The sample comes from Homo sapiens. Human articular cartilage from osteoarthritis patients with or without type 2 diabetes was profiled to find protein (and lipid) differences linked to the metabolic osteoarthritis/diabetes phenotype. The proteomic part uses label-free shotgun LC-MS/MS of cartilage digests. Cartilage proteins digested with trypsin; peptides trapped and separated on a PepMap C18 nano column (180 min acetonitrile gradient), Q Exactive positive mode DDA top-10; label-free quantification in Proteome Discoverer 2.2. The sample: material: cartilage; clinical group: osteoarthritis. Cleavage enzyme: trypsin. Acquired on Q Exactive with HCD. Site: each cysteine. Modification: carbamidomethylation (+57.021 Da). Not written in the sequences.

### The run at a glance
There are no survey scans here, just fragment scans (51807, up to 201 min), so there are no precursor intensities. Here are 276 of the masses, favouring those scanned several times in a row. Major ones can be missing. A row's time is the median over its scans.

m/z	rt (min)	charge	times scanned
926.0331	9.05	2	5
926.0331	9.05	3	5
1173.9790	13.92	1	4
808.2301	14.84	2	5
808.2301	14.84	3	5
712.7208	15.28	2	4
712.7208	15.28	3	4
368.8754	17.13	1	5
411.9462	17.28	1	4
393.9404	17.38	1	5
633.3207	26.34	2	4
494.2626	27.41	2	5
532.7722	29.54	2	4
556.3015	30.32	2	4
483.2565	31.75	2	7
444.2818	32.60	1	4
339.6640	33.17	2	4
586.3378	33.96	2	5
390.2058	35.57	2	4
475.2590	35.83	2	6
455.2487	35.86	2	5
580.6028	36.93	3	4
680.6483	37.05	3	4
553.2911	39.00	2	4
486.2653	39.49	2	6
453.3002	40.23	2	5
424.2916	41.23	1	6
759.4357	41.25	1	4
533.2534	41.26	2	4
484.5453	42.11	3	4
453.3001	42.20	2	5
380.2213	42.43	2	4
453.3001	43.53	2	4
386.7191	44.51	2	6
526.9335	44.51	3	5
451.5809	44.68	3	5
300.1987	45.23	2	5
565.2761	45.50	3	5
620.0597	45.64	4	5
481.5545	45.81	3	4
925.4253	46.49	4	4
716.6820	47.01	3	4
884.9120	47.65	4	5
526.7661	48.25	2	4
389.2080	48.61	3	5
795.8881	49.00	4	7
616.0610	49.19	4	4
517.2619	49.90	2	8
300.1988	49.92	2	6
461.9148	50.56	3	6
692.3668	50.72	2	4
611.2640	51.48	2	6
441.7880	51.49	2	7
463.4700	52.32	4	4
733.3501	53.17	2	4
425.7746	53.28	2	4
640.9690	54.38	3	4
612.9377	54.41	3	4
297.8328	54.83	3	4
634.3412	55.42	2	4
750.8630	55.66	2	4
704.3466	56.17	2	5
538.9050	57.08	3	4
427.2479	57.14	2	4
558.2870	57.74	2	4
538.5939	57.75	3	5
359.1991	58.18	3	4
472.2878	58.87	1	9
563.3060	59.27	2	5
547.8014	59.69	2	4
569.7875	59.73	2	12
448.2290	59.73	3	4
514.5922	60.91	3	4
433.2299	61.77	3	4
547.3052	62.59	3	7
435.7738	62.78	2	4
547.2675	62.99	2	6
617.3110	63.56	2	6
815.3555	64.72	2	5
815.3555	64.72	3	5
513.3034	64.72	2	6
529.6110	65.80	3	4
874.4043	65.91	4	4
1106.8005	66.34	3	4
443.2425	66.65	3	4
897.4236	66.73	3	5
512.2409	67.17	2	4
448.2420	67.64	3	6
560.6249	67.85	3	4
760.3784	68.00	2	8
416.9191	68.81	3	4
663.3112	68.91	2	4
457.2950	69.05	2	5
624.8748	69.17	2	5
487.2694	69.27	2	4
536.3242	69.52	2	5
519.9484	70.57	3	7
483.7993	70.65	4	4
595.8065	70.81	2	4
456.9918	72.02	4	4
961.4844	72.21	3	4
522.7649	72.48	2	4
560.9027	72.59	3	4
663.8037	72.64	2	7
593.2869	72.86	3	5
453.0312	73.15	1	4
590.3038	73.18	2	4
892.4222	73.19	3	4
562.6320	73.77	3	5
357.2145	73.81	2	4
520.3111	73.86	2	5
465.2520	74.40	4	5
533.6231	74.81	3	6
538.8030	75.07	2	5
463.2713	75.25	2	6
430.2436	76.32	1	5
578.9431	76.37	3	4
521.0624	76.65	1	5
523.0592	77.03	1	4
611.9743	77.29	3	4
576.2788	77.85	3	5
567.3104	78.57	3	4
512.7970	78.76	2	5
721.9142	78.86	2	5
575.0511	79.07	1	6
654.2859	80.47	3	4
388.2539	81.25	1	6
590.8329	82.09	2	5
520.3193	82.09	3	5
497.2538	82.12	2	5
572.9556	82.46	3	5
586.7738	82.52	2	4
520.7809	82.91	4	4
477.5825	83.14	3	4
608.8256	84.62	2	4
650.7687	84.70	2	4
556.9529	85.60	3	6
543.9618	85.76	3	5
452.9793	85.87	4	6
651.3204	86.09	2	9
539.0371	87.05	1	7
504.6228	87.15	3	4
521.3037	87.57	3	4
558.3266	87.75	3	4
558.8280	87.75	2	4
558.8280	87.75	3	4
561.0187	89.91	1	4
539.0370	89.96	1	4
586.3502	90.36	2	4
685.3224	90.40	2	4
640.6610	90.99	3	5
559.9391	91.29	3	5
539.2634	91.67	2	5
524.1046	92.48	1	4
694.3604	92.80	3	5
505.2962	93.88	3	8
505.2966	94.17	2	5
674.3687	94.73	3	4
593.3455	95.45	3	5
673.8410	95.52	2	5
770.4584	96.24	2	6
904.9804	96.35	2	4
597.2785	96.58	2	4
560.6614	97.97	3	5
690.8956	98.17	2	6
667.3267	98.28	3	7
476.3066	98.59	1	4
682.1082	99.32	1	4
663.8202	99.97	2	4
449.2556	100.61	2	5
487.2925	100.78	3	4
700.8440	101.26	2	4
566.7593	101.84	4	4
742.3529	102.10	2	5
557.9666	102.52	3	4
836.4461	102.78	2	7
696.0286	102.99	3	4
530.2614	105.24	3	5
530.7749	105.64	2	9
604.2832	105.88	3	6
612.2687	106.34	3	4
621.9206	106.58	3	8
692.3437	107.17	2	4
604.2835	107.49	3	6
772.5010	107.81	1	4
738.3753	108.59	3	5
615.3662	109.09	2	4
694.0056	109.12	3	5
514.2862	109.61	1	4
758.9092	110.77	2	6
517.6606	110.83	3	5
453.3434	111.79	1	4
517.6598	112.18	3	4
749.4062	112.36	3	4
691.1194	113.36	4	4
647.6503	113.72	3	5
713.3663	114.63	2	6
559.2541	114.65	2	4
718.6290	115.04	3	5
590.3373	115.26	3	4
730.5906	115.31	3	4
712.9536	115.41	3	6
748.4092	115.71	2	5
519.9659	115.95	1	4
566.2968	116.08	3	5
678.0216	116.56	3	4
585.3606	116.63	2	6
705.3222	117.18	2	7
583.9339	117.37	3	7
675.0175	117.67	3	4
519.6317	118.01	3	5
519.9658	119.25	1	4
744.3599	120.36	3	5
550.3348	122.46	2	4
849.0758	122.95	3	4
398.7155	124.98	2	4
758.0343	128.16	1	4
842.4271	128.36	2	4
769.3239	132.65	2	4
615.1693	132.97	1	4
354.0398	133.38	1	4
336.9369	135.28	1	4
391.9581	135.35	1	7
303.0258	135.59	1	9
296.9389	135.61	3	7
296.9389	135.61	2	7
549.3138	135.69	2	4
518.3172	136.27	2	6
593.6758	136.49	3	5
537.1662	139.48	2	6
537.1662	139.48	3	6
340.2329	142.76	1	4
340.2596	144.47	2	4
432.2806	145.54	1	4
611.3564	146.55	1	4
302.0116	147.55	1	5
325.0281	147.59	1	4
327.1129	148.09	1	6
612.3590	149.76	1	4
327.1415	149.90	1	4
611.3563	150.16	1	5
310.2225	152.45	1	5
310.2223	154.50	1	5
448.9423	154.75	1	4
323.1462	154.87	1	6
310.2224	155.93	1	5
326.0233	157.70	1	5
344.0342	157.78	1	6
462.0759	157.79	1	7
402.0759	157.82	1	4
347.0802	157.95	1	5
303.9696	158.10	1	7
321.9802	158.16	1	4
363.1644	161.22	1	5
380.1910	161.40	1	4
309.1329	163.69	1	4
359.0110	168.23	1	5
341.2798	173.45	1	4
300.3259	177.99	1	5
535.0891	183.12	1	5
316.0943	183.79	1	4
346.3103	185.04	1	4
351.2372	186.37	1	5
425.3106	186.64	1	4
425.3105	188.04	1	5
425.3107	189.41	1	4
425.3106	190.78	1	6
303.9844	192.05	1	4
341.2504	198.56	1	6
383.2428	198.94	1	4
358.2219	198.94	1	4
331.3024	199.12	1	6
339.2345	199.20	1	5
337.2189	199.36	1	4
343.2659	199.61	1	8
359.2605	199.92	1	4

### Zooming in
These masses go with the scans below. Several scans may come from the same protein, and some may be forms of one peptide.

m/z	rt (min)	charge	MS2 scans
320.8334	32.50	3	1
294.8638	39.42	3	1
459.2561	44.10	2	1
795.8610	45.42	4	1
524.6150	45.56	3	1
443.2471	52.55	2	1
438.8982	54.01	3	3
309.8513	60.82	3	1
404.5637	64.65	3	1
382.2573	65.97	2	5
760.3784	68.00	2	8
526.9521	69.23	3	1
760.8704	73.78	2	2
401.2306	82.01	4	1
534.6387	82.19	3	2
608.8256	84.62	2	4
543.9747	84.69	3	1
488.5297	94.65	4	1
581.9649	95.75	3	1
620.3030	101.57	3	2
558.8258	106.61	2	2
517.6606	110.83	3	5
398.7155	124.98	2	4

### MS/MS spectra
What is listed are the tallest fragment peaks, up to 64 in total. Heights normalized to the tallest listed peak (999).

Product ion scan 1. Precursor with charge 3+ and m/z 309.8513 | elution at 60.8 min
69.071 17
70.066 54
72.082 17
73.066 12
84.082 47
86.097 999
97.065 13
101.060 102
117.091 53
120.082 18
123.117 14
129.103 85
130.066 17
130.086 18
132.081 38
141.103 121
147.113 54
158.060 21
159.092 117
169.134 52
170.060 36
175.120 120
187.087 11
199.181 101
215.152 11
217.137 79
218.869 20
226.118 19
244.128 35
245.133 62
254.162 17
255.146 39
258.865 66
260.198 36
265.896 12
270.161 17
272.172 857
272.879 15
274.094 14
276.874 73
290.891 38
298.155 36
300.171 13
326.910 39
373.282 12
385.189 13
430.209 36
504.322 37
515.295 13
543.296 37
Proposed peptides: unidentified

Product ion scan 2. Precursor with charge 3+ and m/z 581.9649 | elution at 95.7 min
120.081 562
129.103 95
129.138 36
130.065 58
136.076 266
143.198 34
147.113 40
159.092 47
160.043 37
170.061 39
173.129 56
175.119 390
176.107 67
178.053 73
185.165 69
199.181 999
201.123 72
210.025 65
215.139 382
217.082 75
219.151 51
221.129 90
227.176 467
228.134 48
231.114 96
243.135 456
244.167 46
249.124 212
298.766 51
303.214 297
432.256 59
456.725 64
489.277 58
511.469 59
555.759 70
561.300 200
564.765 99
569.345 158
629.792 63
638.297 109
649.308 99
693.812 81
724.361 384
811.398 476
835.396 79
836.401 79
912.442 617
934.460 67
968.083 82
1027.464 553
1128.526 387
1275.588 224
Proposed peptides:
1. LLLEFTDTSYEEKR [0.99]
Peak identities: 199.18 is a(2), 912.44 is y(7), 120.08 is imm F, 1027.46 is y(8), 811.40 is y(6), 227.18 is b(2), 243.14 is int(LE), 175.12 is y(1), 1128.53 is y(9), 724.36 is y(5), 215.14 is int(LE-CO), 303.21 is y(2), 136.08 is imm Y, 1275.59 is y(10), 249.12 is int(FT), 561.30 is y(4), 638.30 is y(10) 2+, 564.77 is y(9) 2+, 231.11 is int(FT-H2O), 221.13 is int(FT-CO), 693.81 is y(11)-H2O 2+, 217.08 is int(TD), 555.76 is y(9)-H2O 2+, 456.73 is y(7) 2+, 629.79 is y(10)-NH3 2+, 432.26 is y(3)

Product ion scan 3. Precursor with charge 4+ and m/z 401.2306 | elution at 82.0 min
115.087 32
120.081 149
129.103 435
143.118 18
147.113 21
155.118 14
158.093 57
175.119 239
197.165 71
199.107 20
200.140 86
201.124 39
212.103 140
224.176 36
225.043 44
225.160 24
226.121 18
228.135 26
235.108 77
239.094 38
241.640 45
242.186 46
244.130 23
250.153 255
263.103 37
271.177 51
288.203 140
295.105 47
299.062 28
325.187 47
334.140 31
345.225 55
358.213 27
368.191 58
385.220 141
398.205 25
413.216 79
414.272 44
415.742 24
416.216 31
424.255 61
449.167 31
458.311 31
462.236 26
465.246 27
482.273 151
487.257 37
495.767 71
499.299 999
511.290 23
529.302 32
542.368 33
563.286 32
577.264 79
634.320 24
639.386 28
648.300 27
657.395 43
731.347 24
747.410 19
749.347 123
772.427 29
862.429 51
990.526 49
Proposed peptides:
1. KLTAKDFADIPNLR [0.99]
Peak identities: 499.30 is y(4), 250.15 is y(4) 2+, 175.12 is y(1), 482.27 is y(4)-NH3, 120.08 is imm F, 385.22 is y(3)-NH3, 288.20 is y(2), 212.10 is int(PN), 200.14 is int(AK), 235.11 is int(DF-CO), 495.77 is b(9) 2+, 158.09 is y(1)-NH3, 271.18 is y(2)-NH3, 990.53 is b(9), 325.19 is int(IPN), 242.19 is b(2), 241.64 is y(4)-NH3 2+, 414.27 is b(4), 657.40 is b(6), 263.10 is int(DF), 487.26 is b(9)-NH3 2+, 224.18 is b(2)-H2O, 542.37 is b(5), 416.22 is int(TAKD), 334.14 is int(DFA), 449.17 is int(DFAD), 639.39 is b(6)-H2O, 462.24 is int(AKDF), 228.14 is int(NL), 225.16 is b(2)-NH3, 244.13 is int(KD)

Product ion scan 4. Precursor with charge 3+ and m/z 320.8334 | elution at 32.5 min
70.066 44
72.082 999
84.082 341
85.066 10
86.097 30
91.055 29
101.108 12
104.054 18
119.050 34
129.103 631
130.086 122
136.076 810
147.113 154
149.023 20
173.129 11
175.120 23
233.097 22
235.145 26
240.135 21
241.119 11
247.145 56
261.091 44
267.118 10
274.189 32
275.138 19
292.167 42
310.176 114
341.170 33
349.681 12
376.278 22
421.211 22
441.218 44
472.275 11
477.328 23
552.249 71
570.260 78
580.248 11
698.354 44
Proposed peptides:
1. VYKEMYK [0.99]
Peak identities: 72.08 is imm V, 136.08 is imm Y, 129.10 is y(1)-H2O, 84.08 is imm K-NH3, 147.11 is y(1), 130.09 is y(1)-NH3, 310.18 is y(2), 570.26 is y(4), 552.25 is y(4)-H2O, 261.09 is int(EM), 698.35 is y(5), 441.22 is y(3), 292.17 is y(2)-H2O, 341.17 is y(5)-NH3 2+, 235.15 is a(2), 421.21 is int(YKE), 233.10 is int(EM-CO), 104.05 is imm M, 101.11 is imm K, 349.68 is y(5) 2+

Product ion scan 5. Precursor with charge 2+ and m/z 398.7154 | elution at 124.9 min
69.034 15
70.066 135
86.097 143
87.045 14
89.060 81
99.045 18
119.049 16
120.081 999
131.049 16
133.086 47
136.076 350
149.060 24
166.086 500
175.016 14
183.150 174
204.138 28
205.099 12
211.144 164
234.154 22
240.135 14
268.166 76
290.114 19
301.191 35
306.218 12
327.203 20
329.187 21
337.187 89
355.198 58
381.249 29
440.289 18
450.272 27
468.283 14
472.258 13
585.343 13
Proposed peptides:
1. LPIGSYF [0.98]
Peak identities: 120.08 is imm F, 166.09 is y(1), 136.08 is imm Y, 183.15 is a(2), 211.14 is b(2), 86.10 is imm L/I, 70.07 is imm P, 268.17 is int(PIG), 355.20 is int(PIGS), 381.25 is b(4), 450.27 is b(5)-H2O, 440.29 is a(5), 468.28 is b(5), 306.22 is b(3)-H2O

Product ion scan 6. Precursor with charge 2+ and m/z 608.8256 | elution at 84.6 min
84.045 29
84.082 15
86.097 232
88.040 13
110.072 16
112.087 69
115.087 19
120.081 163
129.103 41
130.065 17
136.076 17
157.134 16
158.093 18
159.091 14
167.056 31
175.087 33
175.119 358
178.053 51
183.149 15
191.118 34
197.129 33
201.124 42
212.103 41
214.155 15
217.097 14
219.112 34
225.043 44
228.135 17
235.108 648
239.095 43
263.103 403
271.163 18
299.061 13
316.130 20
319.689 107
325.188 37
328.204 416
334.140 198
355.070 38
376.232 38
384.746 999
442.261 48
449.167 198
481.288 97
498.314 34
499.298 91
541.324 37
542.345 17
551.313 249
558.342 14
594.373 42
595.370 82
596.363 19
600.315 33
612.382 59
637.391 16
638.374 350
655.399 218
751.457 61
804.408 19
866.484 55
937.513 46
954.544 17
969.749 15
Proposed peptides:
1. DFADIPNLRR [0.99]
Peak identities: 384.75 is y(6) 2+, 235.11 is a(2), 328.20 is y(5) 2+, 263.10 is b(2), 175.12 is y(1), 638.37 is y(5)-NH3, 551.31 is y(9) 2+, 86.10 is imm L/I, 655.40 is y(5), 334.14 is b(3), 449.17 is b(4), 120.08 is imm F, 319.69 is y(5)-NH3 2+, 481.29 is int(PNLR), 112.09 is imm R-NH3, 751.46 is y(6)-NH3, 866.48 is y(7)-NH3, 442.26 is y(7) 2+, 212.10 is int(PN), 376.23 is y(6)-NH3 2+, 325.19 is int(IPN), 541.32 is y(4)-NH3, 219.11 is int(FA), 191.12 is int(FA-CO), 600.32 is prec-NH3 2+, 316.13 is b(3)-H2O, 158.09 is y(1)-NH3, 954.54 is y(8), 228.14 is int(NL), 558.34 is y(4), 88.04 is a(1)

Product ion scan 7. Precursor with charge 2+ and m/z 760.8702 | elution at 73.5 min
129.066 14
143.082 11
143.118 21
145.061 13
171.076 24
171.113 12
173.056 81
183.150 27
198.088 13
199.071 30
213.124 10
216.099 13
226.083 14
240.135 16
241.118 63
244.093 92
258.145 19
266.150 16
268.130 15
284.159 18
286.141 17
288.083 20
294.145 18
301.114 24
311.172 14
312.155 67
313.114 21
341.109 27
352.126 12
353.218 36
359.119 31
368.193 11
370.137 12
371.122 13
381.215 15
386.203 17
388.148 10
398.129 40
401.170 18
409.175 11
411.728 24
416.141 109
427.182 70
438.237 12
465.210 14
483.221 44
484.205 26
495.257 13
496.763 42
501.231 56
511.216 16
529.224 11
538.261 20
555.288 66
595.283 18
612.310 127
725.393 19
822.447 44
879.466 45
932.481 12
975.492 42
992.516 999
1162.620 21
Proposed peptides: unidentified

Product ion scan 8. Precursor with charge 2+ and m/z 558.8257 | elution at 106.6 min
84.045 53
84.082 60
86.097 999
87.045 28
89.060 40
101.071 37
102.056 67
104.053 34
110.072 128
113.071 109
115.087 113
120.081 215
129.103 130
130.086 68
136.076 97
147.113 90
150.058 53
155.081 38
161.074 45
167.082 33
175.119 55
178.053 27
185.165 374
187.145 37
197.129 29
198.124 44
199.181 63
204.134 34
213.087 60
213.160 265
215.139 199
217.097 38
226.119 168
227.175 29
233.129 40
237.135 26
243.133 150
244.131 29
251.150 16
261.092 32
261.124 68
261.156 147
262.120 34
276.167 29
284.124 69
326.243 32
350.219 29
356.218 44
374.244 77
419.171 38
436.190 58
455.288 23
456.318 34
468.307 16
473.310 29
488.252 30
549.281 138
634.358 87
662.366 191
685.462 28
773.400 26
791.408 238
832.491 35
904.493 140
Proposed peptides:
1. VLIEILCTR [0.99]
Peak identities: 86.10 is imm L/I, 185.17 is a(2), 213.16 is b(2), 791.41 is y(6), 215.14 is int(IE-CO), 662.37 is y(5), 243.13 is int(IE), 904.49 is y(7), 549.28 is y(4), 102.06 is imm E, 199.18 is int(LI-CO), 175.12 is y(1), 84.05 is imm E-H2O, 356.22 is int(LIE), 419.17 is y(3)-NH3, 326.24 is b(3), 488.25 is int(ILCT), 227.18 is int(LI), 276.17 is y(2), 773.40 is y(6)-H2O, 455.29 is b(4)

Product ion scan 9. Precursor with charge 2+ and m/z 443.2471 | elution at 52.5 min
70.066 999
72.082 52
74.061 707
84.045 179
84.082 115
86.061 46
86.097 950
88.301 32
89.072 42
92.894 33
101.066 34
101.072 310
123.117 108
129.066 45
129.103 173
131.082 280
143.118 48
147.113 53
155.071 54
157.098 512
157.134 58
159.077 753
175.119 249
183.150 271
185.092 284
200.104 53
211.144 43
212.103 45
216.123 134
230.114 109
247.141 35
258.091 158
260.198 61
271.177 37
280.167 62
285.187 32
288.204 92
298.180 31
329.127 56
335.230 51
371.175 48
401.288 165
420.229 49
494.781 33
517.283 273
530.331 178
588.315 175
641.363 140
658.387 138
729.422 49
Proposed peptides:
1. SPIAPCIK [0.99]
Peak identities: 70.07 is imm P, 86.10 is imm L/I, 157.10 is a(2), 185.09 is b(2), 517.28 is y(4), 588.32 is y(5), 129.10 is y(1)-H2O, 84.08 is imm K-NH3, 280.17 is b(3)-H2O, 260.20 is y(2), 329.13 is int(APC), 147.11 is y(1), 420.23 is y(3), 371.18 is int(PCI), 298.18 is b(3)

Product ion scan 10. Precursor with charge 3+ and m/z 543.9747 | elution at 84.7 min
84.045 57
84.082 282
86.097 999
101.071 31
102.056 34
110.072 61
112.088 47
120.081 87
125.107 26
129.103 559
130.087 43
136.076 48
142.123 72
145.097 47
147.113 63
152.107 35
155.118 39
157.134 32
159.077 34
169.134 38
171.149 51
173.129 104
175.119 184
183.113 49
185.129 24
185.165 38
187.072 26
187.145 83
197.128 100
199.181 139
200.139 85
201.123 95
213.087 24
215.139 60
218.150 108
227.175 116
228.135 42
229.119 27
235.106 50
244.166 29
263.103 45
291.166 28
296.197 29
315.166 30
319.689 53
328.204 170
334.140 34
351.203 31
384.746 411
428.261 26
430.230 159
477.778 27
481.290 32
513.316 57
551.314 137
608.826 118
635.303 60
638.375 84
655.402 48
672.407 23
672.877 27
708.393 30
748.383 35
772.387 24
Compared with scan 6, this peptide measures about 413.27 Da heavier. The peaks in common include that scan's y(1), y(5), y(5) 2+, y(6) 2+ and y(9) 2+.
Proposed peptides:
1. LTAKDFADIPNLRR [0.99]
Peak identities: 86.10 is imm L/I, 384.75 is y(6) 2+, 84.08 is imm K-NH3, 175.12 is y(1), 328.20 is y(5) 2+, 551.31 is y(9) 2+, 608.83 is y(10) 2+, 197.13 is b(2)-H2O, 201.12 is int(DI-CO), 120.08 is imm F, 200.14 is int(AK), 638.38 is y(5)-NH3, 187.15 is a(2), 215.14 is b(2), 319.69 is y(5)-NH3 2+, 235.11 is int(DF-CO), 655.40 is y(5), 112.09 is imm R-NH3, 263.10 is int(DF), 228.14 is int(NL), 159.08 is int(AD-CO), 334.14 is int(DFA), 481.29 is int(PNLR), 315.17 is int(AKD), 708.39 is y(12) 2+, 672.88 is y(11) 2+, 477.78 is y(8) 2+, 229.12 is int(DI), 187.07 is int(AD)

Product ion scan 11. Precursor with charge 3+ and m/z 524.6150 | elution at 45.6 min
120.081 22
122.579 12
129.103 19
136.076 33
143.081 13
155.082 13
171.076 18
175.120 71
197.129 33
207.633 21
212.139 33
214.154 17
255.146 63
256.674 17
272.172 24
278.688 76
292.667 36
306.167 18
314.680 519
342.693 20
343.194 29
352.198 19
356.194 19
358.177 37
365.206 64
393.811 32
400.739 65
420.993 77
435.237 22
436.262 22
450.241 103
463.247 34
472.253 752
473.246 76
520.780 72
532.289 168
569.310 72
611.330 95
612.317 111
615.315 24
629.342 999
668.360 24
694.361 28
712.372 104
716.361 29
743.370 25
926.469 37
Proposed peptides:
1. TRRVDTVDPPYPR [0.99]
Peak identities: 629.34 is y(5), 472.25 is b(8) 2+, 314.68 is b(5) 2+, 532.29 is y(4), 612.32 is y(5)-NH3, 712.37 is b(6)-NH3, 611.33 is b(5)-NH3, 569.31 is b(10) 2+, 520.78 is b(9) 2+, 175.12 is y(1), 365.21 is b(6) 2+, 255.15 is y(2)-NH3, 358.18 is int(PPY), 926.47 is b(8)-NH3, 463.25 is b(8)-H2O 2+, 136.08 is imm Y, 272.17 is y(2), 435.24 is y(3), 207.63 is b(3) 2+, 306.17 is b(5)-NH3 2+

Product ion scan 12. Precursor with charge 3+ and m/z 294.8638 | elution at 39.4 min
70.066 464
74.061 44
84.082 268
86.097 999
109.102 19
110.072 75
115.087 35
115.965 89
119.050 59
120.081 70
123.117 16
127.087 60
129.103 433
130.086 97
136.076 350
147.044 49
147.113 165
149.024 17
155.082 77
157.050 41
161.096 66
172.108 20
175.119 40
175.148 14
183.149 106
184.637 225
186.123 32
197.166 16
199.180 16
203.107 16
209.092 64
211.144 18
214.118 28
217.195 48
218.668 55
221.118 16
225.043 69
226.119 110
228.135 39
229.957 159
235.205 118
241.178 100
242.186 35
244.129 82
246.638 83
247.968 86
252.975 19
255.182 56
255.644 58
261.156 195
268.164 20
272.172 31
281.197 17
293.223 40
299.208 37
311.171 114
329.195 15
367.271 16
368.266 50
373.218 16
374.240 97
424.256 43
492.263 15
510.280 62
Proposed peptides:
1. LKGPLLNK [0.95]
Peak identities: 86.10 is imm L/I, 70.07 is imm P, 129.10 is y(1)-H2O, 84.08 is imm K-NH3, 261.16 is y(2), 147.11 is y(1), 374.24 is y(3), 130.09 is y(1)-NH3, 244.13 is y(2)-NH3, 74.06 is y(1) 2+, 299.21 is b(3), 242.19 is b(2), 268.16 is int(GPL), 281.20 is b(3)-H2O

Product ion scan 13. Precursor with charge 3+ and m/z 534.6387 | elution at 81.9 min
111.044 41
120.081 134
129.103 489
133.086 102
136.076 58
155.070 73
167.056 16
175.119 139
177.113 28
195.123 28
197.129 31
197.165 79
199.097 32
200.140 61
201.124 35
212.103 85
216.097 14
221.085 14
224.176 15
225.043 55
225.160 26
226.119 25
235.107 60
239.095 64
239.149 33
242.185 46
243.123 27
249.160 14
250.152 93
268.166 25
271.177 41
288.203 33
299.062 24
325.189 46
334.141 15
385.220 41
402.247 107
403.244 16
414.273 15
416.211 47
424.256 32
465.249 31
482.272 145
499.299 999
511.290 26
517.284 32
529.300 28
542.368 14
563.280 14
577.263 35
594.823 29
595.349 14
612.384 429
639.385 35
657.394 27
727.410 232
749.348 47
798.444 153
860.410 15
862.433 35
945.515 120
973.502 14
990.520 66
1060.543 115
Same neutral mass as scan 3, at another charge and at about the same time. Shared peaks include that scan's b(4), b(5), b(6), b(9), y(1), y(2), y(4) and y(4) 2+.
Proposed peptides:
1. KLTAKDFADIPNLR [0.99]
Peak identities: 499.30 is y(4), 612.38 is y(5), 727.41 is y(6), 798.44 is y(7), 482.27 is y(4)-NH3, 175.12 is y(1), 120.08 is imm F, 945.52 is y(8), 1060.54 is y(9), 402.25 is y(3), 250.15 is y(4) 2+, 212.10 is int(PN), 990.52 is b(9), 200.14 is int(AK), 242.19 is b(2), 325.19 is int(IPN), 271.18 is y(2)-NH3, 385.22 is y(3)-NH3, 639.39 is b(6)-H2O, 288.20 is y(2), 594.82 is y(10) 2+, 657.39 is b(6), 225.16 is b(2)-NH3, 224.18 is b(2)-H2O, 334.14 is int(DFA), 414.27 is b(4), 973.50 is b(9)-NH3, 542.37 is b(5)

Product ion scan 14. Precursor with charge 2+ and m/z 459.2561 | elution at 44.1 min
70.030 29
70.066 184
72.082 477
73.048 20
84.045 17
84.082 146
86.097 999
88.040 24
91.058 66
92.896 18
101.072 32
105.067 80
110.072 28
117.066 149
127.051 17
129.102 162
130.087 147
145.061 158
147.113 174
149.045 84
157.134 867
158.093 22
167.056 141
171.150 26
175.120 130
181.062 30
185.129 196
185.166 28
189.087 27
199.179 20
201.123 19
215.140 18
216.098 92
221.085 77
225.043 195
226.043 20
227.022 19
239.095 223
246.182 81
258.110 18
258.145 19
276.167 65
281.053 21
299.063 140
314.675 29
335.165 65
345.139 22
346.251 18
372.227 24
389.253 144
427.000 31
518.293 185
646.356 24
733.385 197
Proposed peptides:
1. ALSQEITR [0.99]
Peak identities: 86.10 is imm L/I, 157.13 is a(2), 733.39 is y(6), 185.13 is b(2), 518.29 is y(4), 389.25 is y(3), 175.12 is y(1), 216.10 is int(SQ), 276.17 is y(2), 101.07 is imm Q, 314.68 is y(5)-H2O 2+, 372.23 is y(3)-NH3, 646.36 is y(5), 158.09 is y(1)-NH3, 345.14 is int(SQE), 201.12 is int(LS), 215.14 is int(IT), 258.11 is int(QE), 84.05 is imm E-H2O

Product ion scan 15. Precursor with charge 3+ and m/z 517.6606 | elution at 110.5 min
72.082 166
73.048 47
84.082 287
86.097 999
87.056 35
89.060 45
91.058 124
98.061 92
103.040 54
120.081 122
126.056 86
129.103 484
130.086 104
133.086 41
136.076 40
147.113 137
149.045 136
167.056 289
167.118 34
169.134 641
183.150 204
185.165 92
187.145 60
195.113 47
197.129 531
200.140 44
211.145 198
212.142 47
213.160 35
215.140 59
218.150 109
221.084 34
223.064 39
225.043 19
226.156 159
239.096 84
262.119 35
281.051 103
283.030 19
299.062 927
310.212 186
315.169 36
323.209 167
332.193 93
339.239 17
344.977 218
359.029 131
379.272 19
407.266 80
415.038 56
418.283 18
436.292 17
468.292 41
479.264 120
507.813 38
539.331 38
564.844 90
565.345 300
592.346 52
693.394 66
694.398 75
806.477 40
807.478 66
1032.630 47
Proposed peptides:
1. LPVLPPKLTLFNAK [0.99]
Peak identities: 86.10 is imm L/I, 129.10 is y(1)-H2O, 84.08 is imm K-NH3, 183.15 is a(2), 211.15 is b(2), 310.21 is b(3), 323.21 is int(PPK), 72.08 is imm V, 147.11 is y(1), 120.08 is imm F, 479.26 is y(4), 218.15 is y(2), 130.09 is y(1)-NH3, 332.19 is y(3), 564.84 is y(10) 2+, 407.27 is int(PVLP), 693.39 is y(6), 592.35 is y(5), 200.14 is y(2)-H2O, 806.48 is y(7), 315.17 is y(3)-NH3, 87.06 is imm N, 339.24 is int(PKL), 436.29 is int(LPPK)

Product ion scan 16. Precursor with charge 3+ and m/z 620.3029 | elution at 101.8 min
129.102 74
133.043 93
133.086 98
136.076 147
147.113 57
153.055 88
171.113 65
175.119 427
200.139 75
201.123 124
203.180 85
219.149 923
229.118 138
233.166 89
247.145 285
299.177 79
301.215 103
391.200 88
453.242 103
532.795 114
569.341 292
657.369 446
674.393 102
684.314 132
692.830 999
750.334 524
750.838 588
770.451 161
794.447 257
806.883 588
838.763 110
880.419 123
Proposed peptides:
1. VFLDCCNYITELRR [0.99]
Peak identities: 692.83 is y(10) 2+, 219.15 is a(2), 750.84 is y(11) 2+ isotope, 806.88 is y(12) 2+, 750.33 is y(11) 2+, 657.37 is y(5)-NH3, 175.12 is y(1), 247.15 is b(2), 770.45 is y(6)-NH3, 136.08 is imm Y, 229.12 is int(LD), 684.31 is y(10)-NH3 2+, 201.12 is int(LD-CO), 880.42 is y(13) 2+, 532.80 is y(8) 2+, 674.39 is y(5), 133.04 is imm C(cam), 391.20 is int(NYI)

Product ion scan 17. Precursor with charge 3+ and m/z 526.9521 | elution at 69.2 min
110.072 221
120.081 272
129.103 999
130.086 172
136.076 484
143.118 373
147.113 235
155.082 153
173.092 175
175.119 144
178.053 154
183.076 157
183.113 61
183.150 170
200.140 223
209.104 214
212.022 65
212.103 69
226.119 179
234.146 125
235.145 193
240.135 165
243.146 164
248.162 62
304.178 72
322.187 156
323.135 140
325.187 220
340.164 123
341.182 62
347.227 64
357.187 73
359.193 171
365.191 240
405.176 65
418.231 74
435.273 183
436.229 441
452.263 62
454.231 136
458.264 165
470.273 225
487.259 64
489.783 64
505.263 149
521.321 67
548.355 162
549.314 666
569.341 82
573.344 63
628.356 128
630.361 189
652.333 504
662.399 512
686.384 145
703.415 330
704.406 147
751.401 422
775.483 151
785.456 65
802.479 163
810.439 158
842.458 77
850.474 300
Proposed peptides:
1. EAGITEKVVFEQTK [0.99]
Peak identities: 129.10 is y(1)-H2O, 652.33 is y(5), 751.40 is y(6), 850.47 is y(7), 120.08 is imm F, 365.19 is b(7) 2+, 147.11 is y(1), 173.09 is a(2), 130.09 is y(1)-NH3, 359.19 is y(3)-NH3, 458.26 is int(TEKV), 810.44 is b(8)-H2O, 183.08 is b(2)-H2O, 505.26 is y(4), 454.23 is b(5)-H2O, 405.18 is int(FEQ), 489.78 is y(8) 2+, 248.16 is y(2)
Likely co-fragmented peptide: NLHALILVNNKISK, charge 3, m/z 526.32; its peaks: 234.15 is y(2), 347.23 is y(3), 436.23 is b(4), 549.31 is b(5), 662.40 is b(6), 703.42 is y(6), 775.48 is b(7), 802.48 is y(7)

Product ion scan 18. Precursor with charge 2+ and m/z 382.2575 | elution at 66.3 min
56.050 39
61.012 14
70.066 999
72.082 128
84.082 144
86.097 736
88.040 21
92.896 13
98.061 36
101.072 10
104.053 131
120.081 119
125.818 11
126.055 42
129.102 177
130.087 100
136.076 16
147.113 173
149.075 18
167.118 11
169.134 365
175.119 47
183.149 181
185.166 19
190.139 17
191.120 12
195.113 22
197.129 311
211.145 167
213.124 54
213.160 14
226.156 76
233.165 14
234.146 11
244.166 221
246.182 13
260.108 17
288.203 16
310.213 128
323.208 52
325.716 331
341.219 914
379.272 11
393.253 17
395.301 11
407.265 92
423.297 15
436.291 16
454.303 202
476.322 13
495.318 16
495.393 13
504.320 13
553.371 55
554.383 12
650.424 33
Relative to scan 15, this peptide measures about 787.46 Da lighter. The peaks in common include that scan's b(2), b(3) and y(1).
Proposed peptides:
1. LPVLPPK [0.99]
Peak identities: 70.07 is imm P, 341.22 is y(3), 86.10 is imm L/I, 169.13 is int(PV-CO), 325.72 is y(6) 2+, 197.13 is int(PV), 244.17 is y(2), 454.30 is y(4), 183.15 is a(2), 129.10 is y(1)-H2O, 147.11 is y(1), 211.15 is b(2), 84.08 is imm K-NH3, 310.21 is b(3), 72.08 is imm V, 130.09 is y(1)-NH3, 407.27 is int(PVLP), 226.16 is y(2)-H2O, 553.37 is y(5), 323.21 is y(3)-H2O, 650.42 is y(6), 195.11 is int(PP), 185.17 is int(VL-CO), 436.29 is y(4)-H2O, 423.30 is b(4), 213.16 is int(VL), 504.32 is int(PVLPP), 395.30 is a(4), 167.12 is int(PP-CO)

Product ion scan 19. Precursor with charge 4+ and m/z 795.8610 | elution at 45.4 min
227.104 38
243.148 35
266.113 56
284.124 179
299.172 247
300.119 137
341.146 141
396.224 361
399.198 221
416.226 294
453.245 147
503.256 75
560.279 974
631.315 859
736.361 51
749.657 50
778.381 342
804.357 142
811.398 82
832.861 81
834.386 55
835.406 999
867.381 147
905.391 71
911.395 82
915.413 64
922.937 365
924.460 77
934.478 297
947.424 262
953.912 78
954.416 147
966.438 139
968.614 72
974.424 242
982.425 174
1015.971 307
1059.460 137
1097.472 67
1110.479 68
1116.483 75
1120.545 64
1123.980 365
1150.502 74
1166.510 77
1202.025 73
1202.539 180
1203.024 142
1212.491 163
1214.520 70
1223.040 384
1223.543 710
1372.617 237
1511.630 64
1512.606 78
Proposed peptides:
1. GPEGPP(ox)GKP(ox)GEDGEP(ox)GRNGNP(ox)GEVGFAGSP(ox)GAR [0.70]
Peak identities: 835.41 is y(9), 560.28 is y(6), 631.32 is y(7), 1223.54 is y(25) 2+ isotope, 1223.04 is y(25) 2+, 922.94 is y(19) 2+, 1123.98 is b(23) 2+, 396.22 is int(PP(ox)GK), 778.38 is y(8), 1015.97 is y(21) 2+, 934.48 is y(10), 416.23 is y(4), 947.42 is y(29) 3+, 299.17 is int(P(ox)GK), 974.42 is b(20) 2+, 399.20 is y(4)-NH3, 284.12 is b(3), 341.15 is b(4), 966.44 is y(30) 3+, 300.12 is int(P(ox)GE), 1059.46 is b(22) 2+, 1166.51 is y(24) 2+, 503.26 is y(5), 1150.50 is b(12), 1202.03 is b(25) 2+, 1214.52 is y(25)-NH3 2+, 1120.55 is y(12), 266.11 is b(3)-H2O, 736.36 is b(8), 749.66 is b(23) 3+, 227.10 is int(PE)

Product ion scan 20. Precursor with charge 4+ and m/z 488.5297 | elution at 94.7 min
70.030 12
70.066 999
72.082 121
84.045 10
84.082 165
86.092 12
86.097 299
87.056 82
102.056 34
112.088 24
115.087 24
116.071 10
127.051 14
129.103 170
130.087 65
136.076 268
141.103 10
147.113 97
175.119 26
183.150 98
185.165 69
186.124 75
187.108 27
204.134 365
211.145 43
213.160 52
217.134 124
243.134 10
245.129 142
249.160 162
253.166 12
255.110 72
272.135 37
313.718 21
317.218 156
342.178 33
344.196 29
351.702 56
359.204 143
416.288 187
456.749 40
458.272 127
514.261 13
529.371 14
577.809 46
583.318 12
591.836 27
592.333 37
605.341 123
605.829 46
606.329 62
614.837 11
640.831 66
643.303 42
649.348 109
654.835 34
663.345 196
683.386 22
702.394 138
Proposed peptides:
1. DRIEEIRLEGNPIVLGK [0.99]
Peak identities: 70.07 is imm P, 204.13 is y(2), 86.10 is imm L/I, 663.35 is b(11) 2+, 416.29 is y(4), 129.10 is y(1)-H2O, 84.08 is imm K-NH3, 317.22 is y(3), 72.08 is imm V, 183.15 is int(PI-CO), 147.11 is y(1), 87.06 is imm N, 186.12 is y(2)-H2O, 255.11 is b(2)-NH3, 185.17 is int(IV-CO), 130.09 is y(1)-NH3, 606.33 is b(10) 2+, 213.16 is int(IV), 577.81 is b(9) 2+, 211.15 is int(PI), 643.30 is b(5), 456.75 is b(7) 2+, 272.14 is b(2), 102.06 is imm E, 654.84 is b(11)-NH3 2+, 187.11 is y(2)-NH3, 112.09 is imm R-NH3, 313.72 is y(6) 2+, 529.37 is y(5), 514.26 is b(4), 243.13 is int(IE), 84.05 is imm E-H2O

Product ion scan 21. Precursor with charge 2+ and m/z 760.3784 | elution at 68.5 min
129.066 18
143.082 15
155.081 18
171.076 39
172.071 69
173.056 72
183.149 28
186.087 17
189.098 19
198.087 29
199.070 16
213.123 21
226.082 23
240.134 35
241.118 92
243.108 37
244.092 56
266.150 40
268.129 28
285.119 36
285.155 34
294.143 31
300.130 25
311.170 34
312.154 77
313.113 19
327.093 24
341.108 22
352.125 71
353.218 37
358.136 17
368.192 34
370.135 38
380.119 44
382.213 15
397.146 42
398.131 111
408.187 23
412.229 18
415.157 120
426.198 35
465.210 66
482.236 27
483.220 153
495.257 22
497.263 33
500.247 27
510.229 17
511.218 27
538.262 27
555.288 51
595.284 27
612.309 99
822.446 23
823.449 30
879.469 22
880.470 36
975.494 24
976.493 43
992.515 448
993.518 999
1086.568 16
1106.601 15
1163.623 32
Proposed peptides:
1. GNQVERPQMTFGR [0.75]
Peak identities: 992.52 is y(8), 172.07 is b(2), 511.22 is b(5)-NH3, 300.13 is b(3), 975.49 is y(8)-NH3, 510.23 is b(5)-H2O

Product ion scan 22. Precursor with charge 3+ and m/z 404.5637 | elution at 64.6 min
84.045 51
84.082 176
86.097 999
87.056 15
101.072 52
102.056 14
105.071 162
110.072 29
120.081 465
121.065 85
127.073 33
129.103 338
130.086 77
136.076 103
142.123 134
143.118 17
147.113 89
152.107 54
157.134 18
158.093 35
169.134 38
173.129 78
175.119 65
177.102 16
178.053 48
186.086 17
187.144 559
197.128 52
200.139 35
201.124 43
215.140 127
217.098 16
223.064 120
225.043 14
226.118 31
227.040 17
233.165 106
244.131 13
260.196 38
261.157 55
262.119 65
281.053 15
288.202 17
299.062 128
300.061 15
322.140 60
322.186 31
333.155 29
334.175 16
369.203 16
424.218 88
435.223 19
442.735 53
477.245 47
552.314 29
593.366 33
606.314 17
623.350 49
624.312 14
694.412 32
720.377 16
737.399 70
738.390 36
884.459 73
Proposed peptides:
1. LTLFNAKYNK [0.99]
Peak identities: 86.10 is imm L/I, 187.14 is a(2), 120.08 is imm F, 129.10 is y(1)-H2O, 84.08 is imm K-NH3, 215.14 is b(2), 136.08 is imm Y, 147.11 is y(1), 424.22 is y(3), 130.09 is y(1)-NH3, 884.46 is y(7), 737.40 is y(6), 262.12 is int(FN), 261.16 is y(2), 442.74 is y(7) 2+, 197.13 is b(2)-H2O, 623.35 is y(5), 477.25 is int(NAKY), 200.14 is int(AK), 158.09 is int(NA-CO), 552.31 is y(4), 333.16 is int(FNA), 186.09 is int(NA), 606.31 is y(5)-NH3, 720.38 is y(6)-NH3, 369.20 is y(6) 2+, 87.06 is imm N, 244.13 is y(2)-NH3

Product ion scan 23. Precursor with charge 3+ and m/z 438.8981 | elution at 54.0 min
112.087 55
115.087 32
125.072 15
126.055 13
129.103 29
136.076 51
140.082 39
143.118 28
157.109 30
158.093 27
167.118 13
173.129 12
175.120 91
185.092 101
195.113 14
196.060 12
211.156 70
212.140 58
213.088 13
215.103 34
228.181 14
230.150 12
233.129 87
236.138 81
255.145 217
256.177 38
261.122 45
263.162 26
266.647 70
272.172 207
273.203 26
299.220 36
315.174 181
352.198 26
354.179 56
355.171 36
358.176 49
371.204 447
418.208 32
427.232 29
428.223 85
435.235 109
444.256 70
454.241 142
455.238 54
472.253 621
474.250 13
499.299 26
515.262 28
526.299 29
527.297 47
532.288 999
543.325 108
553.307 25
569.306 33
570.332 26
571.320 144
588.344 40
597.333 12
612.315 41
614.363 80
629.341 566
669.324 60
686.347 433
Relative to scan 11, the neutral mass is about 257.15 Da lighter. Recurring here: that scan's y(1), y(2), y(3), y(4) and y(5).
Proposed peptides:
1. RVDTVDPPYPR [0.99]
Peak identities: 532.29 is y(4), 472.25 is b(4), 629.34 is y(5), 371.20 is b(3), 686.35 is b(6), 255.15 is y(2)-NH3, 272.17 is y(2), 315.17 is y(5) 2+, 571.32 is b(5), 454.24 is b(4)-H2O, 435.24 is y(3), 543.33 is a(5), 185.09 is int(DP-CO), 175.12 is y(1), 233.13 is int(PY-CO), 444.26 is a(4), 266.65 is y(4) 2+, 669.32 is b(6)-NH3, 354.18 is b(3)-NH3, 112.09 is imm R-NH3, 136.08 is imm Y, 358.18 is int(PPY), 261.12 is int(PY), 612.32 is y(5)-NH3, 256.18 is b(2), 215.10 is int(VD), 418.21 is y(3)-NH3, 157.11 is y(1)-H2O, 515.26 is y(4)-NH3, 158.09 is y(1)-NH3, 553.31 is b(5)-H2O, 228.18 is a(2), 195.11 is int(PP), 213.09 is int(DP), 167.12 is int(PP-CO)

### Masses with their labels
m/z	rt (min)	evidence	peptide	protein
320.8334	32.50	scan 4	VYKEMYK	ANXA2 (or a close relative)
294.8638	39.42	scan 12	LKGPLLNK	C3
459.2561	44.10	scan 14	ALSQEITR	CYTL1
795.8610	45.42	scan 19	GPEGPP(ox)GKP(ox)GEDGEP(ox)GRNGNP(ox)GEVGFAGSP(ox)GAR (uncertain)	COL5A2, if the peptide is right
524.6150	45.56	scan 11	TRRVDTVDPPYPR	VTN
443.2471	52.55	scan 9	SPIAPCIK	NTN1
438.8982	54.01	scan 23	RVDTVDPPYPR	VTN
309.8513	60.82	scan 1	not assigned	-
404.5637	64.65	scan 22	LTLFNAKYNK	OGN
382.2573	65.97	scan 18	LPVLPPK	OGN
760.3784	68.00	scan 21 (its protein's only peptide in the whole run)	GNQVERPQMTFGR (uncertain)	SSX2, if the peptide is right (rests on one peptide)
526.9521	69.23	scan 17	EAGITEKVVFEQTK	TPI1
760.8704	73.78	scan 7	not assigned	-
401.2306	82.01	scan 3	KLTAKDFADIPNLR	OGN
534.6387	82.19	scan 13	KLTAKDFADIPNLR	OGN
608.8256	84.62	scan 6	DFADIPNLRR	OGN
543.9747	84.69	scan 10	LTAKDFADIPNLRR	OGN
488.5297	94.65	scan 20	DRIEEIRLEGNPIVLGK	OGN
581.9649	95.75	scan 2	LLLEFTDTSYEEKR	GSTM3
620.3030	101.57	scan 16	VFLDCCNYITELRR	C3
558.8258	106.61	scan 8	VLIEILCTR	ANXA7
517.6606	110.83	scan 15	LPVLPPKLTLFNAK	OGN
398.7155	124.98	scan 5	LPIGSYF	OGN

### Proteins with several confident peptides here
- Scans 3, 5, 6, 10, 13, 15, 18, 20 and 22: 8 peptides of Mimecan (OGN, P20774). These scans cover residues 133-147, 182-198, 265-281 and 292-298 of its 298 residues.
- Scans 11 and 23: 2 peptides of Vitronectin (VTN, P04004). These scans cover residues 451-463 of its 478 residues.
- Scans 12 and 16: 2 peptides of Complement C3 (C3, P01024). These scans cover residues 723-736 and 1202-1209 of its 1663 residues.